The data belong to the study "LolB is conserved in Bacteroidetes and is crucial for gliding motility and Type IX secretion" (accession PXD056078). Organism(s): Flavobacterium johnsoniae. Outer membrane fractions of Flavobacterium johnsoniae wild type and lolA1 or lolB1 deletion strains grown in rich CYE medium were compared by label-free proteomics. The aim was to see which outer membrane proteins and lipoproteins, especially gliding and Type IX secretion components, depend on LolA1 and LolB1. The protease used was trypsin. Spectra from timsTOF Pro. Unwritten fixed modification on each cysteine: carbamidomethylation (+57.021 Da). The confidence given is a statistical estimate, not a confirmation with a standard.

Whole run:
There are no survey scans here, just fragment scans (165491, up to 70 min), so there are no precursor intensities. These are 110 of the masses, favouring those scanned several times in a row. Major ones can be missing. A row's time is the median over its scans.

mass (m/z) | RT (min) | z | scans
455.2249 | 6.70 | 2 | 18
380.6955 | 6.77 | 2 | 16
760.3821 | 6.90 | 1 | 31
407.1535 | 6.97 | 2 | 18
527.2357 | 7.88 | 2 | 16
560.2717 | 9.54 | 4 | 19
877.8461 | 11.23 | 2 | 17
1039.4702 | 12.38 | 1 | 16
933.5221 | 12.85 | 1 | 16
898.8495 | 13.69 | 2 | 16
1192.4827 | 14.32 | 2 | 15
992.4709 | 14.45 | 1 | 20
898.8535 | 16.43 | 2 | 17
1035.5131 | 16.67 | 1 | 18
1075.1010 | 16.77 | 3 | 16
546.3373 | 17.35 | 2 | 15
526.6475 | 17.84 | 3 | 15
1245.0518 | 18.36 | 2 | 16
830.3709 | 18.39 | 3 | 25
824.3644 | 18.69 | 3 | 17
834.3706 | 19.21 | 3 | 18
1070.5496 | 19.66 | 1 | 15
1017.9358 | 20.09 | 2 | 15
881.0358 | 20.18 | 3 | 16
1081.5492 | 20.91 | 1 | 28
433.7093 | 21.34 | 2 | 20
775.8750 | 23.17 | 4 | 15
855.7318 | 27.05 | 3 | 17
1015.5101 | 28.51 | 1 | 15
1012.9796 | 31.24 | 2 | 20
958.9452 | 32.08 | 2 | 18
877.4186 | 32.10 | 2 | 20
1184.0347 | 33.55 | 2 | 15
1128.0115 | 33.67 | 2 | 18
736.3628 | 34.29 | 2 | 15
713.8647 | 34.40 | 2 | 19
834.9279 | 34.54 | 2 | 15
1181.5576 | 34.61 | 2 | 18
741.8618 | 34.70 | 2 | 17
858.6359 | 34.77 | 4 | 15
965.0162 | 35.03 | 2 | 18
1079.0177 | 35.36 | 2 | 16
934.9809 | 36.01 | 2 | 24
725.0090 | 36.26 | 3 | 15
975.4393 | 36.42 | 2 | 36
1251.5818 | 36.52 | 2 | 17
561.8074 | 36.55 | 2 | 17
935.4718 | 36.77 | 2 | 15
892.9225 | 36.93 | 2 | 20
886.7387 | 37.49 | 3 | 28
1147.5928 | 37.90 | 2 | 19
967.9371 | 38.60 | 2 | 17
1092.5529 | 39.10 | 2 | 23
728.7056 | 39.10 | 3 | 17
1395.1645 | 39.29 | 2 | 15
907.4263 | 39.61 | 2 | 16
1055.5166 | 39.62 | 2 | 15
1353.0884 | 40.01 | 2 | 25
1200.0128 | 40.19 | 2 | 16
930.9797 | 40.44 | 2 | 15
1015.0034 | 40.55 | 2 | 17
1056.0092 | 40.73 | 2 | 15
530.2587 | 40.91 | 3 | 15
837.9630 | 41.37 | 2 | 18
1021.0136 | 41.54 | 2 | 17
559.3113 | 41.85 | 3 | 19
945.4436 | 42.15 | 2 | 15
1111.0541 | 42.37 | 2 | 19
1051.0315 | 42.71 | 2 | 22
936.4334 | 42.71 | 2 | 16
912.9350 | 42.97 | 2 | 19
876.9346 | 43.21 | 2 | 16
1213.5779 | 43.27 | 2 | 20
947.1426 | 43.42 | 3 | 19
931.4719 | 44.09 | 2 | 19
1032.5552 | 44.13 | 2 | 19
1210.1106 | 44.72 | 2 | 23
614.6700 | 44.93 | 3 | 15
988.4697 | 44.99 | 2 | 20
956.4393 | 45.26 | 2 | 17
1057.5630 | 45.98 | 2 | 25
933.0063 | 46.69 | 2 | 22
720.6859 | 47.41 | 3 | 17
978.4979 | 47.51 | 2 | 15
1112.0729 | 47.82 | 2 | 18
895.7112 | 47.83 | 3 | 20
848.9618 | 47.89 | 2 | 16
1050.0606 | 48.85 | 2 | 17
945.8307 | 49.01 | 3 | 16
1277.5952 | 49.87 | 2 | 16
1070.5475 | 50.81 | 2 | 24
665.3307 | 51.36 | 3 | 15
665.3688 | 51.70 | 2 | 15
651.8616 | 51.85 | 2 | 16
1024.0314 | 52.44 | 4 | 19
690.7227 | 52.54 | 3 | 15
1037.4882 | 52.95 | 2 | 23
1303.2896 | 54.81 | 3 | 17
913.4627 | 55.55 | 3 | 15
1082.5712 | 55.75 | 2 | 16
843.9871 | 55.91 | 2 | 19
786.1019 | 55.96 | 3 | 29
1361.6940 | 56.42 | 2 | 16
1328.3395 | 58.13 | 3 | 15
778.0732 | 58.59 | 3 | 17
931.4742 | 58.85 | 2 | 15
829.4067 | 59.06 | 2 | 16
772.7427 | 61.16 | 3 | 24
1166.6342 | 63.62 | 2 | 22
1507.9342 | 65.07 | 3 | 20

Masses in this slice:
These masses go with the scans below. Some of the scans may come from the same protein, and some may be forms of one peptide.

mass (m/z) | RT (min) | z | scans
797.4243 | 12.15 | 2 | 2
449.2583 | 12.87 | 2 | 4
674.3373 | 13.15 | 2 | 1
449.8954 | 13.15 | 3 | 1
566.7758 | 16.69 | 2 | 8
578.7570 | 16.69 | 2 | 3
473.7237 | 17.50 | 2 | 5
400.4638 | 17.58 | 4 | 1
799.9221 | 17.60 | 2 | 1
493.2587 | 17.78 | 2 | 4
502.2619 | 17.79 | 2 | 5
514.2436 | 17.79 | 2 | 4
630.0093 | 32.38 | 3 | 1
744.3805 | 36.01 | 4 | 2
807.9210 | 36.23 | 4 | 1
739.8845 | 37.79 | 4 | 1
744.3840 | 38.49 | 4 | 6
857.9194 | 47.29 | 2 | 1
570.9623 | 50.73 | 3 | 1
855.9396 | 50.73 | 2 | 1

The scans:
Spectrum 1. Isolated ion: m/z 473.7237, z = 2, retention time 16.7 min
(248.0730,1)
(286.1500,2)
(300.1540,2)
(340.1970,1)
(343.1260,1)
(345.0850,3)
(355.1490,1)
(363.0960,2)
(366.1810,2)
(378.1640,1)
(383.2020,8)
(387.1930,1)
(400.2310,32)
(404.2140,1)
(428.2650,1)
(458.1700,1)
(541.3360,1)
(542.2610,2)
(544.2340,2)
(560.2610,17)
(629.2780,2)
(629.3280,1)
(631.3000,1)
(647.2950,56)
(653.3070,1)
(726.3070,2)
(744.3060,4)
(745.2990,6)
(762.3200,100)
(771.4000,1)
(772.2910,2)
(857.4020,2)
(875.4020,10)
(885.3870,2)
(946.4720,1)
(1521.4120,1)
Fragment annotation: y3 = 400.2310; y4 = 560.2610; y5 = 647.2950; y6 = 762.3200; y7 = 875.4020; b3 = 300.1540; b4 = 387.1930; y2-17 = 286.1500; y3-17 = 383.2020; y5-18 = 629.2780; y6-18 = 744.3060; y6-17 = 745.2990; y7-18 = 857.4020; internal DSC-18 = 345.0850; internal DSC = 363.0960
Match: ALDSCPQR (0.99)

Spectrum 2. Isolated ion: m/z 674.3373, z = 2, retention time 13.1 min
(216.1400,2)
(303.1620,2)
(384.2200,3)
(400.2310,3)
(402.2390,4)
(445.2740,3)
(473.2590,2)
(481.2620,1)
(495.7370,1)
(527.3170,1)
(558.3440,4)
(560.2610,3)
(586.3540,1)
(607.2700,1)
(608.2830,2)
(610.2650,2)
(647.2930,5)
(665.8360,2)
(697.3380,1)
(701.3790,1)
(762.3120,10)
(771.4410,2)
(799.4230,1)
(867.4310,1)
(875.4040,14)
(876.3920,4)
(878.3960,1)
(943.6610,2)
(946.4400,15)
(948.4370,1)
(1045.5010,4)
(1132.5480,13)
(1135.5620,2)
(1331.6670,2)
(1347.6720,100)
Against scan 1, the neutral mass is about 401.23 Da heavier. The peaks in common include scan 1's y3, y4, y5, y6 and y7. Moved by the same mass: that scan's b3 to 701.3790 (b7 here).
Fragment annotation: y3 = 400.2310; y4 = 560.2610; y5 = 647.2930; y6 = 762.3120; y7 = 875.4040; y8 = 946.4400; y10 = 1132.5480; b3 = 303.1620; b4 = 402.2390; b6 = 586.3540; b7 = 701.3790; b9 = 948.4370; b10 = 1045.5010; b4-18 = 384.2200; p-17^2 = 665.8360; p = 1347.6720
Match: SKSVALDSCPQR (0.99)

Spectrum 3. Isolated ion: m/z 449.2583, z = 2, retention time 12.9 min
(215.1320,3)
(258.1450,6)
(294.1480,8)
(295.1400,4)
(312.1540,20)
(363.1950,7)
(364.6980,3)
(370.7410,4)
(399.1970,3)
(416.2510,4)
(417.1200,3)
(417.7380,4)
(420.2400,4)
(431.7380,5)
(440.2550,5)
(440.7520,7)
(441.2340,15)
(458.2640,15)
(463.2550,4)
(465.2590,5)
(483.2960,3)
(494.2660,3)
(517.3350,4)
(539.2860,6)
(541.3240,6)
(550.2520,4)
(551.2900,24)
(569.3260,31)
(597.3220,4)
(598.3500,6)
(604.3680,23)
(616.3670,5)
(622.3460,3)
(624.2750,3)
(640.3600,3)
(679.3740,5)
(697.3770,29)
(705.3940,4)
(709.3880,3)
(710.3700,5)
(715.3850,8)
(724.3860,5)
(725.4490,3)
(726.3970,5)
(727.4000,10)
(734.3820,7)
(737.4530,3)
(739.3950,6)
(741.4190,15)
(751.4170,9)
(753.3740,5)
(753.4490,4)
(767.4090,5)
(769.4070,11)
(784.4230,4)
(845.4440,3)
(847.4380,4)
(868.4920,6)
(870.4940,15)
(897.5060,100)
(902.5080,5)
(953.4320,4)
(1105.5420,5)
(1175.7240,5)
Fragment annotation: none
Match: not identified

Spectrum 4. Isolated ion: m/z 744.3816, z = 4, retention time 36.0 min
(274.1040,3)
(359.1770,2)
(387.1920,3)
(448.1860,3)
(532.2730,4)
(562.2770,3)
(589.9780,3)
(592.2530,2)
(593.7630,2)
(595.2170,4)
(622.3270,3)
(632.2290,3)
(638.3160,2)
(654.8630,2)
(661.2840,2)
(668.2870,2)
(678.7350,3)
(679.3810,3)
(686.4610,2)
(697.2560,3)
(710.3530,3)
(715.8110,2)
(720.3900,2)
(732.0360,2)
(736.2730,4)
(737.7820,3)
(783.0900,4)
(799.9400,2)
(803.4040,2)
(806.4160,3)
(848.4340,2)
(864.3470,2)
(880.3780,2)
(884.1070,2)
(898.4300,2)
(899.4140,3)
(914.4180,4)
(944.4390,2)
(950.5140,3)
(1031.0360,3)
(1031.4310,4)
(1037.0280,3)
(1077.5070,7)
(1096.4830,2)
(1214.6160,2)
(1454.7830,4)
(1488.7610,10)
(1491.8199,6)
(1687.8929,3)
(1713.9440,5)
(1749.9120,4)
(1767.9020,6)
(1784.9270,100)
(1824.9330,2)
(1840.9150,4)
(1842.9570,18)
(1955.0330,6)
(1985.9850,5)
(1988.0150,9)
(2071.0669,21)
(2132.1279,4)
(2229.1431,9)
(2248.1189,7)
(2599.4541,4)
Fragment annotation: y6 = 686.4610; y15 = 1687.8929; y16 = 1784.9270; y18^2 = 1031.0360; y19 = 2132.1279; b4 = 387.1920; b9 = 914.4180; y16-17 = 1767.9020; y20-17 = 2229.1431; internal TN(+0.98)G = 274.1040
Match: LTN(+0.98)GNEVNAYIPGEGHNLQEHSIVLVR (0.50) / LTNGNEVN(+0.98)AYIPGEGHNLQEHSIVLVR (0.05)

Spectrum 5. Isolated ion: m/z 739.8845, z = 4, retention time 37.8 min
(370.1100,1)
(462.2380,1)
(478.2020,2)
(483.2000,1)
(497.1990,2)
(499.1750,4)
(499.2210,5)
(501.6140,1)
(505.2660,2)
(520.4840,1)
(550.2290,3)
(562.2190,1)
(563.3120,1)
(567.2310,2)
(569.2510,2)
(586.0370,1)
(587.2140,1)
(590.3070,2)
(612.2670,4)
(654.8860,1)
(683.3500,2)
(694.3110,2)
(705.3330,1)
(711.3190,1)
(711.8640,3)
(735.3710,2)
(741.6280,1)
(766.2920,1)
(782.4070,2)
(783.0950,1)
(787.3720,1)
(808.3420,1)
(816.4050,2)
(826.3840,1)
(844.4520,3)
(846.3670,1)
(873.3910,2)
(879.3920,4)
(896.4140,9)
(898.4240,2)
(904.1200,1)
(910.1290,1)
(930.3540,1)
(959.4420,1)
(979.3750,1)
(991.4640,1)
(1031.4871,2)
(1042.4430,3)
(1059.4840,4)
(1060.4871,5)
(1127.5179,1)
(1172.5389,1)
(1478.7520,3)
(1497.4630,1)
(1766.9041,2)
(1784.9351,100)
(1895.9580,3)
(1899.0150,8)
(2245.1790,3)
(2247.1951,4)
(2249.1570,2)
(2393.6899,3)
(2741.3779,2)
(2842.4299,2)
Fragment annotation: y15^2 = 844.4520; y16 = 1784.9351; y21^3 = 782.4070; b6 = 612.2670; b7 = 711.3190; b9 = 896.4140; b10 = 1059.4840; b11 = 1172.5389; y16-18 = 1766.9041; b7-17 = 694.3110; b8-17 = 808.3420; b9-17 = 879.3920; b10-17 = 1042.4430; b17-18^2 = 873.3910; b21-17^2 = 1127.5179; p-18^4 = 735.3710; p^2 = 1478.7520; internal NAYI = 462.2380; internal PGEGH = 478.2020; b10 M+1 = 1060.4871
Match: LTN(-17.03)GNEVNAYIPGEGHNLQEHSIVLVR (0.15) / LTNGN(-17.03)EVNAYIPGEGHNLQEHSIVLVR (0.15)

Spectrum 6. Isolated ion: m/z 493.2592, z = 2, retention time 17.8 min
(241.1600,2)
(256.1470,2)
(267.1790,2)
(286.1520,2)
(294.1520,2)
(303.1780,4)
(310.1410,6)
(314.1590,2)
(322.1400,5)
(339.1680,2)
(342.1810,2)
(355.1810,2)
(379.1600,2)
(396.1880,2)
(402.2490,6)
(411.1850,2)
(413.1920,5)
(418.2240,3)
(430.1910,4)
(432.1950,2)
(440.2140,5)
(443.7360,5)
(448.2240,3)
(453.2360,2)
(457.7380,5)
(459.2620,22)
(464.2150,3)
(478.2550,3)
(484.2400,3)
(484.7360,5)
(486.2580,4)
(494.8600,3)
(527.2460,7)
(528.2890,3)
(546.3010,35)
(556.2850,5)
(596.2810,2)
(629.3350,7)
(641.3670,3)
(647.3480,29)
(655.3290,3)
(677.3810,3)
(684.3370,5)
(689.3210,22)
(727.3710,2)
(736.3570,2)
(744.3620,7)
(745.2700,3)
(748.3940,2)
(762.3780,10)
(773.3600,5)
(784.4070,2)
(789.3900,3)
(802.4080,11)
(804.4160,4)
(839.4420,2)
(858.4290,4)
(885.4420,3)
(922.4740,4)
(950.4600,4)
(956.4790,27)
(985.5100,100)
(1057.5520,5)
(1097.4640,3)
Fragment annotation: y3 = 303.1780; y4 = 402.2490; y6 = 546.3010; y7 = 647.3480; y8 = 744.3620; b4 = 339.1680; b5 = 440.2140; b6 = 527.2460; y3-17 = 286.1520; y6-18 = 528.2890; y7-18 = 629.3350; y9-18 = 839.4420; b9-18 = 736.3570; p = 985.5100
Match: GALD(-18.01)TSGVAGR (0.55)

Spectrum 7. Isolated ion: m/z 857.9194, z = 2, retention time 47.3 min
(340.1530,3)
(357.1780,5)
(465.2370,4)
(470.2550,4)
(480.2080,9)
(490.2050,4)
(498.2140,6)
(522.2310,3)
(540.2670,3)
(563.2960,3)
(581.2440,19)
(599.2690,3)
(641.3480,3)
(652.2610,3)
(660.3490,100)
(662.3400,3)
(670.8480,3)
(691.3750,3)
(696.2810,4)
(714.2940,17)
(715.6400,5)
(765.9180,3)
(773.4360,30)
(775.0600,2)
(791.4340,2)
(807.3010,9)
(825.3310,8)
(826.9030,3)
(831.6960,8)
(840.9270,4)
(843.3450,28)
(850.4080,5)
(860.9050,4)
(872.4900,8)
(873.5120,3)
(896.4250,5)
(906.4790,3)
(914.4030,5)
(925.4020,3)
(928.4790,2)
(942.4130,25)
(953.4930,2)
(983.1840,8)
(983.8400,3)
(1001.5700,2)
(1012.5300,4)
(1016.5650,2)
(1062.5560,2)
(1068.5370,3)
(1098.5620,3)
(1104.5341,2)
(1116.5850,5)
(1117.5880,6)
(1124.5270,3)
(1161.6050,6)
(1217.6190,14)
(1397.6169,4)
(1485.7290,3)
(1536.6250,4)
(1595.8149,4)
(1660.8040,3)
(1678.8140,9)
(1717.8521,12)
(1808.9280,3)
Fragment annotation: y5 = 563.2960; y6 = 660.3490; y7 = 773.4360; y8 = 872.4900; y10 = 1116.5850; y11 = 1217.6190; b3 = 340.1530; b5 = 498.2140; b6 = 599.2690; b7 = 714.2940; b8 = 843.3450; b9 = 942.4130; y10-18 = 1098.5620; b5-18 = 480.2080; b7-18 = 696.2810; b8-18 = 825.3310; y10 M+1 = 1117.5880
Match: (-17.03)-QIDGTTDEVLPMGSIR (0.99)

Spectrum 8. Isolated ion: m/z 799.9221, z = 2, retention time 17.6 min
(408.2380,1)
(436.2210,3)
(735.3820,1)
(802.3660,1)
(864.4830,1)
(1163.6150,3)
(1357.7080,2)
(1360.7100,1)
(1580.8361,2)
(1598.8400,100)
Fragment annotation: y8 = 864.4830; y11 = 1163.6150; y13 = 1357.7080; b7 = 735.3820; p = 1598.8400
Match: LQGHPTTHEGLPGVR (0.60)

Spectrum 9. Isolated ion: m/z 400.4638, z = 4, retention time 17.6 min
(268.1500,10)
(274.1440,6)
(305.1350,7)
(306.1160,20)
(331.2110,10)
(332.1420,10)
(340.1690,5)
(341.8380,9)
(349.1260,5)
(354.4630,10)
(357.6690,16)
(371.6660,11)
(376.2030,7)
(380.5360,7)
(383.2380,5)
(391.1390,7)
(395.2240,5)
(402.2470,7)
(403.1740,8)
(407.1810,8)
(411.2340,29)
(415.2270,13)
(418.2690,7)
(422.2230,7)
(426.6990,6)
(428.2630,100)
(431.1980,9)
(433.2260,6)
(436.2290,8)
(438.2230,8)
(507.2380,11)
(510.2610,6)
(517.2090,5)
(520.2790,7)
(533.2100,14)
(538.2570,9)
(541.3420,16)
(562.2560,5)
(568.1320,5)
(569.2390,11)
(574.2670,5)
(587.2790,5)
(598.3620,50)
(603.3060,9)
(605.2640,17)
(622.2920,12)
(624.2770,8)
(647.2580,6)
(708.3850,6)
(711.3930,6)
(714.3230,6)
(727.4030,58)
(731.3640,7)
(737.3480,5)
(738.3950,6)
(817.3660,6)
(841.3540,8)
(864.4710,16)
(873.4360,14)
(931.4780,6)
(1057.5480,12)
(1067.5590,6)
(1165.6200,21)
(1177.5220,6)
Fragment annotation: y3 = 331.2110; y4 = 428.2630; y5 = 541.3420; y6 = 598.3620; y7 = 727.4030; y8 = 864.4710; b4 = 436.2290; y4-17 = 411.2340
Match: LQGHPTTHEGLPGVR (0.99)

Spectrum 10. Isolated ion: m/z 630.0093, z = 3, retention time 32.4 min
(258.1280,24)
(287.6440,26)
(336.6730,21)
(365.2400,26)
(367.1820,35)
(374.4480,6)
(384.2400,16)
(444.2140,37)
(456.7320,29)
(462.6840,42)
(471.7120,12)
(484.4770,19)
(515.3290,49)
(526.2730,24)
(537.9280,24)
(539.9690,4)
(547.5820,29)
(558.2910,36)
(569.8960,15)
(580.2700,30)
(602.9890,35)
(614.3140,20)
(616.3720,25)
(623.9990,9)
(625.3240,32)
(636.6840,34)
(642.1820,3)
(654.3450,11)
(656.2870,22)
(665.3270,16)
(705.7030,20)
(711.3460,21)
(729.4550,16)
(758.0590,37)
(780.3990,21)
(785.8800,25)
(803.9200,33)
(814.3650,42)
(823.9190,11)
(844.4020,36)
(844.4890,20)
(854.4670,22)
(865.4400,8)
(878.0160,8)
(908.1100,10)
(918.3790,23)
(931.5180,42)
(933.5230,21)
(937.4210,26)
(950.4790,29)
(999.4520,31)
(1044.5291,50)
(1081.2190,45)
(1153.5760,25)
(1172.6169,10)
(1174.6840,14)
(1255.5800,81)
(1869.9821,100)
Fragment annotation: y4 = 515.3290; y5 = 616.3720; y6 = 729.4550; y6^2 = 365.2400; y7 = 844.4890; y8 = 931.5180; b7 = 844.4020; b9 = 1044.5291; b10^2 = 580.2700; b2-18 = 258.1280; b7-64 = 780.3990; b11-17 = 1255.5800; p-18^3 = 623.9990
Match: M(+15.99)KPNTQQLSDLTIQVR (0.90)

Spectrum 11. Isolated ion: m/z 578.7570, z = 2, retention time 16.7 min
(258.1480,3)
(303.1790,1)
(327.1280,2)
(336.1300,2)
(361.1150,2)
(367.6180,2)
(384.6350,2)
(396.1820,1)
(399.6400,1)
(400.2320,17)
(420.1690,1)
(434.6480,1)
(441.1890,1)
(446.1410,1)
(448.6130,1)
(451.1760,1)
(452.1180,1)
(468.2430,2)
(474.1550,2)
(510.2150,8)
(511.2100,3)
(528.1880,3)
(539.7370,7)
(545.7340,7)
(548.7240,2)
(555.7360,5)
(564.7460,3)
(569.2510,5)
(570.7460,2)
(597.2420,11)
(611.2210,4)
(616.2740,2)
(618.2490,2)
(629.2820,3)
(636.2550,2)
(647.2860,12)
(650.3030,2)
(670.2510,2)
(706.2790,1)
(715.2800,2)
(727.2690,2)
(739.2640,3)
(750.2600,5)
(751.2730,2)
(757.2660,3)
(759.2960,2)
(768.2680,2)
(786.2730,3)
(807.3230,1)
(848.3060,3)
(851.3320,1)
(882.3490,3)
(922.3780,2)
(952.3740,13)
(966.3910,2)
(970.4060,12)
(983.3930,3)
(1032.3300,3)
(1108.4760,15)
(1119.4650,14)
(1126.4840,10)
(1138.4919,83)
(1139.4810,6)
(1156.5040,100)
Compared with scan 2, the neutral mass is about 191.16 Da lighter. Shared peaks include that scan's y3 and y5. Shifted by that mass: that scan's b7 to 510.2150 (b5 here), b9 to 757.2660 (b7 here).
Fragment annotation: y2 = 303.1790; y3 = 400.2320; y5 = 647.2860; y6 = 786.2730; y8 = 970.4060; b3 = 258.1480; b5 = 510.2150; b6 = 597.2420; b7 = 757.2660; y5-18 = 629.2820; y6-18 = 768.2680; y6-18^2 = 384.6350; y7-17 = 882.3490; y8-18 = 952.3740; b7-18 = 739.2640; a6 = 569.2510; p = 1156.5040
Match: SVALDSCPQR, carrying an aluminium ion in place of three protons (+23.958 Da) at an undetermined site (0.90)

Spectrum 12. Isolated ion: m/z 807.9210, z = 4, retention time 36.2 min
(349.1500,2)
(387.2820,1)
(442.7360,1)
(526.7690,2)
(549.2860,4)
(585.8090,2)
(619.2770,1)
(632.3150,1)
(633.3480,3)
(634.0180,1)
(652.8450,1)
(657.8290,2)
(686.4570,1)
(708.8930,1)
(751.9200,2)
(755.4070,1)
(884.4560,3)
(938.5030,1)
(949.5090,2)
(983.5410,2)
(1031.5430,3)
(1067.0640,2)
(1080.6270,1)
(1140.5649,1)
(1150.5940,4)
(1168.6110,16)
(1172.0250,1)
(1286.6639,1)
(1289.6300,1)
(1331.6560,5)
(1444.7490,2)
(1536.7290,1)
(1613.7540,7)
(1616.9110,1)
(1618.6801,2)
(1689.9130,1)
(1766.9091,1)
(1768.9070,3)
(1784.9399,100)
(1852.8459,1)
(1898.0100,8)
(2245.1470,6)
Fragment annotation: y6 = 686.4570; y9 = 1080.6270; y16 = 1784.9399; y17 = 1898.0100; y17^2 = 949.5090; y17^3 = 633.3480; b7 = 755.4070; b8 = 884.4560; b8^2 = 442.7360; b9 = 983.5410; b10^2 = 549.2860; b11 = 1168.6110; b12 = 1331.6560; b13 = 1444.7490; b11-18 = 1150.5940; b12-17^2 = 657.8290; b17-18 = 1766.9091; internal NAY = 349.1500
Match: VRLTNGNEVNAYIPGEGHNLQEHSIVLVR (0.90)

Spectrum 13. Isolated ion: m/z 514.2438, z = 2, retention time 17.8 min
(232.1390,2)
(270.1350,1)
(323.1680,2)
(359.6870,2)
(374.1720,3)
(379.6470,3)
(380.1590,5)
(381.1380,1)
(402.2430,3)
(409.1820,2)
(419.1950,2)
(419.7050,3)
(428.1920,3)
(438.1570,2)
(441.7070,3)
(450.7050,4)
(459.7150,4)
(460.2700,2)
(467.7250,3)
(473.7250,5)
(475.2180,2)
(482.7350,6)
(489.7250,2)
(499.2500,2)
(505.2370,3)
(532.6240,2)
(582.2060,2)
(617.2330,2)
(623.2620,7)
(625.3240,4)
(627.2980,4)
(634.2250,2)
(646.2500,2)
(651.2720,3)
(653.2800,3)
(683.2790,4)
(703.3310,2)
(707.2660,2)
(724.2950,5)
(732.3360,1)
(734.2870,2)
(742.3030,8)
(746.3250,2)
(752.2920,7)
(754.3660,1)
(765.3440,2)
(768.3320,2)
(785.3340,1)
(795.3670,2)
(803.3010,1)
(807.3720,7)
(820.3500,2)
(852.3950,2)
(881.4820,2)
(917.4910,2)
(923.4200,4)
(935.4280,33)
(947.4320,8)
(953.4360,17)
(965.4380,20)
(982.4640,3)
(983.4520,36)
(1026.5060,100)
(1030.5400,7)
Fragment annotation: none
Match: unassigned

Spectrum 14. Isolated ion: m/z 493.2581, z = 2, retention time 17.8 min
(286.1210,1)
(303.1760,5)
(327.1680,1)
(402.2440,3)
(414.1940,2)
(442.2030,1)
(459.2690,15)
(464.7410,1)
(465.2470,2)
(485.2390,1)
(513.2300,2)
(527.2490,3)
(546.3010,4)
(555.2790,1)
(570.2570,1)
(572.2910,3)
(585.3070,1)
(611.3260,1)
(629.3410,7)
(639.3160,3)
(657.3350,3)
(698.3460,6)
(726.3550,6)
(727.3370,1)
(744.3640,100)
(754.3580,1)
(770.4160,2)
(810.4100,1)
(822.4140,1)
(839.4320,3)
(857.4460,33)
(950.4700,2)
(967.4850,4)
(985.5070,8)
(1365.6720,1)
Fragment annotation: y3 = 303.1760; y4 = 402.2440; y5 = 459.2690; y6 = 546.3010; y7 = 629.3410; y8 = 744.3640; y9 = 857.4460; y10^2 = 464.7410; b6 = 527.2490; b9 = 754.3580; y7-18 = 611.3260; y8-18 = 726.3550; y8-17 = 727.3370; y9-18 = 839.4320; p = 985.5070; internal T(-18.01)SGV = 327.1680
Match: GALDT(-18.01)SGVAGR (0.85)

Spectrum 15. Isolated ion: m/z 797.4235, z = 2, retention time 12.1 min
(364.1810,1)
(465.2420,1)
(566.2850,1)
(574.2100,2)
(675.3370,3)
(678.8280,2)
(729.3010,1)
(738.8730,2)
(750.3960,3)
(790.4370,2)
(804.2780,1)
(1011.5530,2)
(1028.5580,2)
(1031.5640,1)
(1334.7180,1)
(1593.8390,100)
Fragment annotation: y6 = 675.3370; y9 = 1028.5580; b3 = 364.1810; b4 = 465.2420; b5 = 566.2850; y9-17 = 1011.5530; y13-18^2 = 738.8730
Match: VYTTTPKKPNSAMR (0.90)

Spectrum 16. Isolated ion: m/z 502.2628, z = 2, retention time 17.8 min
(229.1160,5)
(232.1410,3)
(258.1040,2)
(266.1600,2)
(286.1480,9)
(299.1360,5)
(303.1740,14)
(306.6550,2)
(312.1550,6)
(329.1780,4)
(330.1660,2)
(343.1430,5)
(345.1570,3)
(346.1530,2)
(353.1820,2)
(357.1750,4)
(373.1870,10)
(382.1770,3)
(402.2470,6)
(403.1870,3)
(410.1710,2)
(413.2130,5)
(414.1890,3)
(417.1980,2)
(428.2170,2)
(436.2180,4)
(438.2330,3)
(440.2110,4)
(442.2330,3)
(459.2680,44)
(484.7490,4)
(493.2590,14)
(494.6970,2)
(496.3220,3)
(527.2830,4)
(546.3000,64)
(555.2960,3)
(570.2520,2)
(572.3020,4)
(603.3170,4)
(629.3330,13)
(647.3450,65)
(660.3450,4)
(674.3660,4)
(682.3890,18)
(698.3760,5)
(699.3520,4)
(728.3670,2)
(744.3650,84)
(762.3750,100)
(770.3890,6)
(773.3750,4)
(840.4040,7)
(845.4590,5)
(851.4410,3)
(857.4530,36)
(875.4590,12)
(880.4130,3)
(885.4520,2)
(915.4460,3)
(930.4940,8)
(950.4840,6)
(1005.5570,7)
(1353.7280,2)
Relative to scan 14, this peptide measures about 18.01 Da heavier. Recurring here: that scan's y3, y4, y5 and y6. Shifted by that mass: that scan's y7 to 647.3450, y8 to 762.3750, y9 to 875.4590.
Fragment annotation: y2 = 232.1410; y3 = 303.1740; y4 = 402.2470; y5 = 459.2680; y6 = 546.3000; y7 = 647.3450; y8 = 762.3750; y9 = 875.4590; y9^2 = 438.2330; b4 = 357.1750; y3-17 = 286.1480; y7-18 = 629.3330; y8-18 = 744.3650; y9-18 = 857.4530; b5-18 = 440.2110; p-18^2 = 493.2590; internal LDT-18 = 312.1550; internal LDT = 330.1660; internal LDTS = 417.1980
Match: GALDTSGVAGR (0.99)

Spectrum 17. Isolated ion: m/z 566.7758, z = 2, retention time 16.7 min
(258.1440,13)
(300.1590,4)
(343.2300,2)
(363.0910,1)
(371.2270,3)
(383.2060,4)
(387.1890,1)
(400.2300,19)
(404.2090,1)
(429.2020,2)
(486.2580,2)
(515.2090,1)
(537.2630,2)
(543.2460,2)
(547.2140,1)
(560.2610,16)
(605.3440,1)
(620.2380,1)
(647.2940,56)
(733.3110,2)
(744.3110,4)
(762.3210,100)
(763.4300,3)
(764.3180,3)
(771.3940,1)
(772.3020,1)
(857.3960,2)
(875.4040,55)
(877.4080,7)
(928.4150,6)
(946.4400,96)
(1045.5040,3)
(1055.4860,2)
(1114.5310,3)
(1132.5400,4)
Against scan 11, the neutral mass is about 23.96 Da lighter. Shared peaks include that scan's b3, y3 and y5. Shifted by that mass: that scan's b5 to 486.2580, b7 to 733.3110, y6 to 762.3210, y8 to 946.4400.
Fragment annotation: y3 = 400.2300; y4 = 560.2610; y5 = 647.2940; y6 = 762.3210; y7 = 875.4040; y8 = 946.4400; y9 = 1045.5040; b3 = 258.1440; b4 = 371.2270; b5 = 486.2580; b7 = 733.3110; y3-17 = 383.2060; y6-18 = 744.3110; y7-18 = 857.3960; y7-18^2 = 429.2020; p = 1132.5400; internal ALDS = 387.1890
Match: SVALDSCPQR (0.99)

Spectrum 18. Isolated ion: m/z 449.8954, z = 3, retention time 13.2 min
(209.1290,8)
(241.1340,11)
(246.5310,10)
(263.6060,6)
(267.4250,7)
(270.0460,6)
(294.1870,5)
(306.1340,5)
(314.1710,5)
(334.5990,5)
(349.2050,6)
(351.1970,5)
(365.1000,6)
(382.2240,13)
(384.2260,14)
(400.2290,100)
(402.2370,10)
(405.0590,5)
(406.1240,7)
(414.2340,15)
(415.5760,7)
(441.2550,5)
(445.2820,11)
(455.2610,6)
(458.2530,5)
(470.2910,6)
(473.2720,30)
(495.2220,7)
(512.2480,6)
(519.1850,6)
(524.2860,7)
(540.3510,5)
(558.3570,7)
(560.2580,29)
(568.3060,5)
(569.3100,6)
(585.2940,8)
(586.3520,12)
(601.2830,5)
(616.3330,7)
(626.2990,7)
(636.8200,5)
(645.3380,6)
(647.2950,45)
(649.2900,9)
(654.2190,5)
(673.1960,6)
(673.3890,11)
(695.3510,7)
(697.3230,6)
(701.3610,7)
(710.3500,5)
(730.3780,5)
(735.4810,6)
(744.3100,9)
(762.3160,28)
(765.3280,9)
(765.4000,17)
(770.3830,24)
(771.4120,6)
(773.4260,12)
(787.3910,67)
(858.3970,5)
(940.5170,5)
The same neutral mass as scan 2, at another charge and at about the same time. The peaks in common include scan 2's b4, b6, y3, y4, y5 and y6.
Fragment annotation: y3 = 400.2290; y4 = 560.2580; y5 = 647.2950; y6 = 762.3160; b4 = 402.2370; b5 = 473.2720; b6 = 586.3520; b7^2 = 351.1970; y6-18 = 744.3100; b4-18 = 384.2260; b5-18 = 455.2610; a6 = 558.3570
Match: SKSVALDSCPQR (0.99)

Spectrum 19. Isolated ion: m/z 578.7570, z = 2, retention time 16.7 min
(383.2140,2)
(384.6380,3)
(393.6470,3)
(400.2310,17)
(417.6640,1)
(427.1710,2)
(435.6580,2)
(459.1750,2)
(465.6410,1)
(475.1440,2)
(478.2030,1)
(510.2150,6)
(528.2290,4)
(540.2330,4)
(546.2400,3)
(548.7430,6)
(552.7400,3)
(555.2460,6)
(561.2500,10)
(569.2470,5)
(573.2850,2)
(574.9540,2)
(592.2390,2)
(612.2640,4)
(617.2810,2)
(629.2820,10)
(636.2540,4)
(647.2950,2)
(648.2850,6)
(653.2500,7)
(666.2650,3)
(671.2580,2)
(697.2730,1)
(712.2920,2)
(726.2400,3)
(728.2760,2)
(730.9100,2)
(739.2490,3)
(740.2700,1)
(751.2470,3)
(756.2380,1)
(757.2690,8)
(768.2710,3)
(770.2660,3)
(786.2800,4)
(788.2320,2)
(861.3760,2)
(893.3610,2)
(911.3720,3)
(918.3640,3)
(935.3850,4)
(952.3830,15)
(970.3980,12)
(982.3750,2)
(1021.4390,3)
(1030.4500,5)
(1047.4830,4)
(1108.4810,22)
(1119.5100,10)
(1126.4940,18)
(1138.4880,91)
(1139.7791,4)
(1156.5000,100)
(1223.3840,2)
Same precursor as scan 11 and at about the same time. The peaks in common include that scan's b5, b7, y3, y5, y6 and y8.
Fragment annotation: y3 = 400.2310; y5 = 647.2950; y6 = 786.2800; y6^2 = 393.6470; y8 = 970.3980; b5 = 510.2150; b7 = 757.2690; y5-18 = 629.2820; y6-18 = 768.2710; y6-18^2 = 384.6380; y8-18 = 952.3830; p = 1156.5000
Match: SVALDSCPQR plus an aluminium ion in place of three protons (+23.958 Da), site not determined (0.90)

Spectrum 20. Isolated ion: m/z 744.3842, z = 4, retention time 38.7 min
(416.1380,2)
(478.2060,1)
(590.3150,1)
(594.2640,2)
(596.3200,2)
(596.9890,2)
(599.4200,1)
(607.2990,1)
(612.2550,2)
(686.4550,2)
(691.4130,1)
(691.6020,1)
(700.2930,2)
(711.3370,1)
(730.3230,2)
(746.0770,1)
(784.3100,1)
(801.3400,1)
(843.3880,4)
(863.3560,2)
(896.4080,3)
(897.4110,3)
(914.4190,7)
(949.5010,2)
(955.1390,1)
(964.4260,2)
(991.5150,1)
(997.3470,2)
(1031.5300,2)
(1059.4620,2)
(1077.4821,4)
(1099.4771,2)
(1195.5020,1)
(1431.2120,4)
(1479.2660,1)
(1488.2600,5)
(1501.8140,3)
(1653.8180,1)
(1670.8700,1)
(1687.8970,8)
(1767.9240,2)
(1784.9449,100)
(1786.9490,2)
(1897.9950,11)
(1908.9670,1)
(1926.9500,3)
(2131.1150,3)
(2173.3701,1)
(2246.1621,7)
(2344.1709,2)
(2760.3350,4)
Relative to scan 12, the neutral mass is about 254.15 Da lighter. The peaks in common include that scan's y6, y16, y17 and y17^2.
Fragment annotation: y5 = 599.4200; y6 = 686.4550; y13 = 1501.8140; y15 = 1687.8970; y16 = 1784.9449; y17 = 1897.9950; y17^2 = 949.5010; y20 = 2246.1621; y25 = 2760.3350; y26^2 = 1431.2120; b8 = 843.3880; b9 = 914.4190; b10 = 1077.4821; y15-17 = 1670.8700; y16-17 = 1767.9240; b6-18 = 612.2550; b7-18 = 711.3370; b9-18 = 896.4080; b9-17 = 897.4110; b10-18 = 1059.4620; internal N(+0.98)GNE = 416.1380; internal PGEGH = 478.2060
Match: LTN(+0.98)GNEVNAYIPGEGHNLQEHSIVLVR (0.70) / LTNGN(+0.98)EVNAYIPGEGHNLQEHSIVLVR (0.15)

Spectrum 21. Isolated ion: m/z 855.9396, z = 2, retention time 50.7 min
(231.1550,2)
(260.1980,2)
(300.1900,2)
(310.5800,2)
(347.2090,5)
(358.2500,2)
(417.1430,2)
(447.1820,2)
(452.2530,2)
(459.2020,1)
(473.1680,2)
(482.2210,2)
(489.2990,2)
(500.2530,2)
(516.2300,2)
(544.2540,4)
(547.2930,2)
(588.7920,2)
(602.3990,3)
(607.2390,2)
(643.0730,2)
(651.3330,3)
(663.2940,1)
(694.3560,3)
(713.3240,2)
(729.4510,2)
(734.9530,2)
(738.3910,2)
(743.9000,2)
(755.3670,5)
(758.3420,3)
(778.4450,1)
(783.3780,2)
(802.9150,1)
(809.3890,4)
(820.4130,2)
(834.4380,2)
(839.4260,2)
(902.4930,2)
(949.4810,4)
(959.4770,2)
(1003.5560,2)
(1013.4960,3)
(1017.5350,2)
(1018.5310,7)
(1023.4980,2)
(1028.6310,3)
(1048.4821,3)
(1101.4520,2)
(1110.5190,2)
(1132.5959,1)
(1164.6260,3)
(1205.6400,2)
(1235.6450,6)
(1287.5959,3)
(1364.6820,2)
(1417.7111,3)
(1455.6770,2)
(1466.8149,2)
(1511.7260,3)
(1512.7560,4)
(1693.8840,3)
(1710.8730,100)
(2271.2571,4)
Fragment annotation: y2 = 260.1980; y7 = 902.4930; y8 = 1017.5350; y10 = 1235.6450; y11 = 1364.6820; y12 = 1511.7260; y13^2 = 820.4130; b3 = 347.2090; b5 = 547.2930; b6 = 694.3560; b7 = 809.3890; y8-18^2 = 500.2530; p = 1710.8730
Match: AKFEAFDWDVLEIK (0.90)

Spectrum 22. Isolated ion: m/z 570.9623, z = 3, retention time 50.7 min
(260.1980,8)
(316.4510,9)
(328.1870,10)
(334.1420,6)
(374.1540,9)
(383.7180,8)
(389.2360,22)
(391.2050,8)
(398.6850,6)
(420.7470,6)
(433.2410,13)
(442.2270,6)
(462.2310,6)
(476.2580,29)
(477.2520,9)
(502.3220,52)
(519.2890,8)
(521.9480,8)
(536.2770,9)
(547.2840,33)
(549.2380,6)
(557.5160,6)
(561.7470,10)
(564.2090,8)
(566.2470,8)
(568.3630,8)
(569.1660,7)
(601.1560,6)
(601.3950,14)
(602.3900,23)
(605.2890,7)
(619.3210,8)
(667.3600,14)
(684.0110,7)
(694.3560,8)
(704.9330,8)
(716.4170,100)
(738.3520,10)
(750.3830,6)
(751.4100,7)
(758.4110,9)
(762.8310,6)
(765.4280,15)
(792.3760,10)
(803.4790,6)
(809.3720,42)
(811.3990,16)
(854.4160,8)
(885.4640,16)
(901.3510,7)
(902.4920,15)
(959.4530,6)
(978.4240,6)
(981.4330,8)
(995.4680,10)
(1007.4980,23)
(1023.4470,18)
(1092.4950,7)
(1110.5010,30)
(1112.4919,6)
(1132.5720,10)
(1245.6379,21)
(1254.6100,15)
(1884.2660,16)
The same neutral mass as scan 21, in a different charge state and at about the same time. Shared peaks include that scan's b5, b6, b7, y2 and y7.
Fragment annotation: y2 = 260.1980; y3 = 389.2360; y4 = 502.3220; y5 = 601.3950; y6 = 716.4170; y7 = 902.4920; b4 = 476.2580; b5 = 547.2840; b6 = 694.3560; b7 = 809.3720; b8 = 995.4680; b9 = 1110.5010; b10^2 = 605.2890; y7-17 = 885.4640; b8-17 = 978.4240; b9-18 = 1092.4950; a5 = 519.2890; internal DVL = 328.1870; internal AFD = 334.1420; internal FDWD = 564.2090
Match: AKFEAFDWDVLEIK (0.99)

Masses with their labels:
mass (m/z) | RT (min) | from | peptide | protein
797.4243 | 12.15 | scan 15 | VYTTTPKKPNSAMR | rpsL
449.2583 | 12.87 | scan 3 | no label | -
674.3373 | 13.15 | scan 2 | SKSVALDSCPQR | rpsL
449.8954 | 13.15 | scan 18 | SKSVALDSCPQR | rpsL
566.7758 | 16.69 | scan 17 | SVALDSCPQR | rpsL
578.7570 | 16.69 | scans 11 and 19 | SVALDSCPQR plus an aluminium ion in place of three protons (+23.958 Da), site not determined | rpsL
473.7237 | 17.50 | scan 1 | ALDSCPQR | rpsL
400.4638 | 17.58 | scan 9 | LQGHPTTHEGLPGVR | Transketolase (A0A1M7E1N8)
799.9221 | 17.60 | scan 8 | LQGHPTTHEGLPGVR (uncertain) | Transketolase (A0A1M7E1N8), if the peptide is right
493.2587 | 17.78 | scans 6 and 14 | GALDT(-18.01)SGVAGR | rpsL
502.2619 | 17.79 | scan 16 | GALDTSGVAGR | rpsL
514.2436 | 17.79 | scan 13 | no label | -
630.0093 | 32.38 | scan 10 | M(+15.99)KPNTQQLSDLTIQVR | Transketolase (A0A1M7E1N8)
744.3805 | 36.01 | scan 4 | LTN(+0.98)GNEVNAYIPGEGHNLQEHSIVLVR (uncertain) | rpsL, if the peptide is right
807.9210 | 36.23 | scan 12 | VRLTNGNEVNAYIPGEGHNLQEHSIVLVR | rpsL
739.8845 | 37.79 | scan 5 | LTN(-17.03)GNEVNAYIPGEGHNLQEHSIVLVR (only a guess) | rpsL, if the peptide is right
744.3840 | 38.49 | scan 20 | LTN(+0.98)GNEVNAYIPGEGHNLQEHSIVLVR (site uncertain) | rpsL
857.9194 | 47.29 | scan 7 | (-17.03)-QIDGTTDEVLPMGSIR | Transketolase (A0A1M7E1N8)
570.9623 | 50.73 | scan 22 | AKFEAFDWDVLEIK | Transketolase (A0A1M7E1N8)
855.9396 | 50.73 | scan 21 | AKFEAFDWDVLEIK | Transketolase (A0A1M7E1N8)

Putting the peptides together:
- Scans 1, 2, 11, 12, 14, 15, 16, 17, 18, 19 and 20: 7 peptides of Small ribosomal subunit protein uS12 (rpsL, A5FMY5). These scans cover residues 19-30, 37-50, 55-83 and 100-110 of its 127 residues. Scans 4, 5 and 6 may belong here too.
- Scans 7, 9, 10, 21 and 22: 4 peptides of Transketolase (SAMN05444388_10326, A0A1M7E1N8). These scans cover residues 1-16, 101-115 and 183-212 of its 282 residues. Scan 8 may belong here too.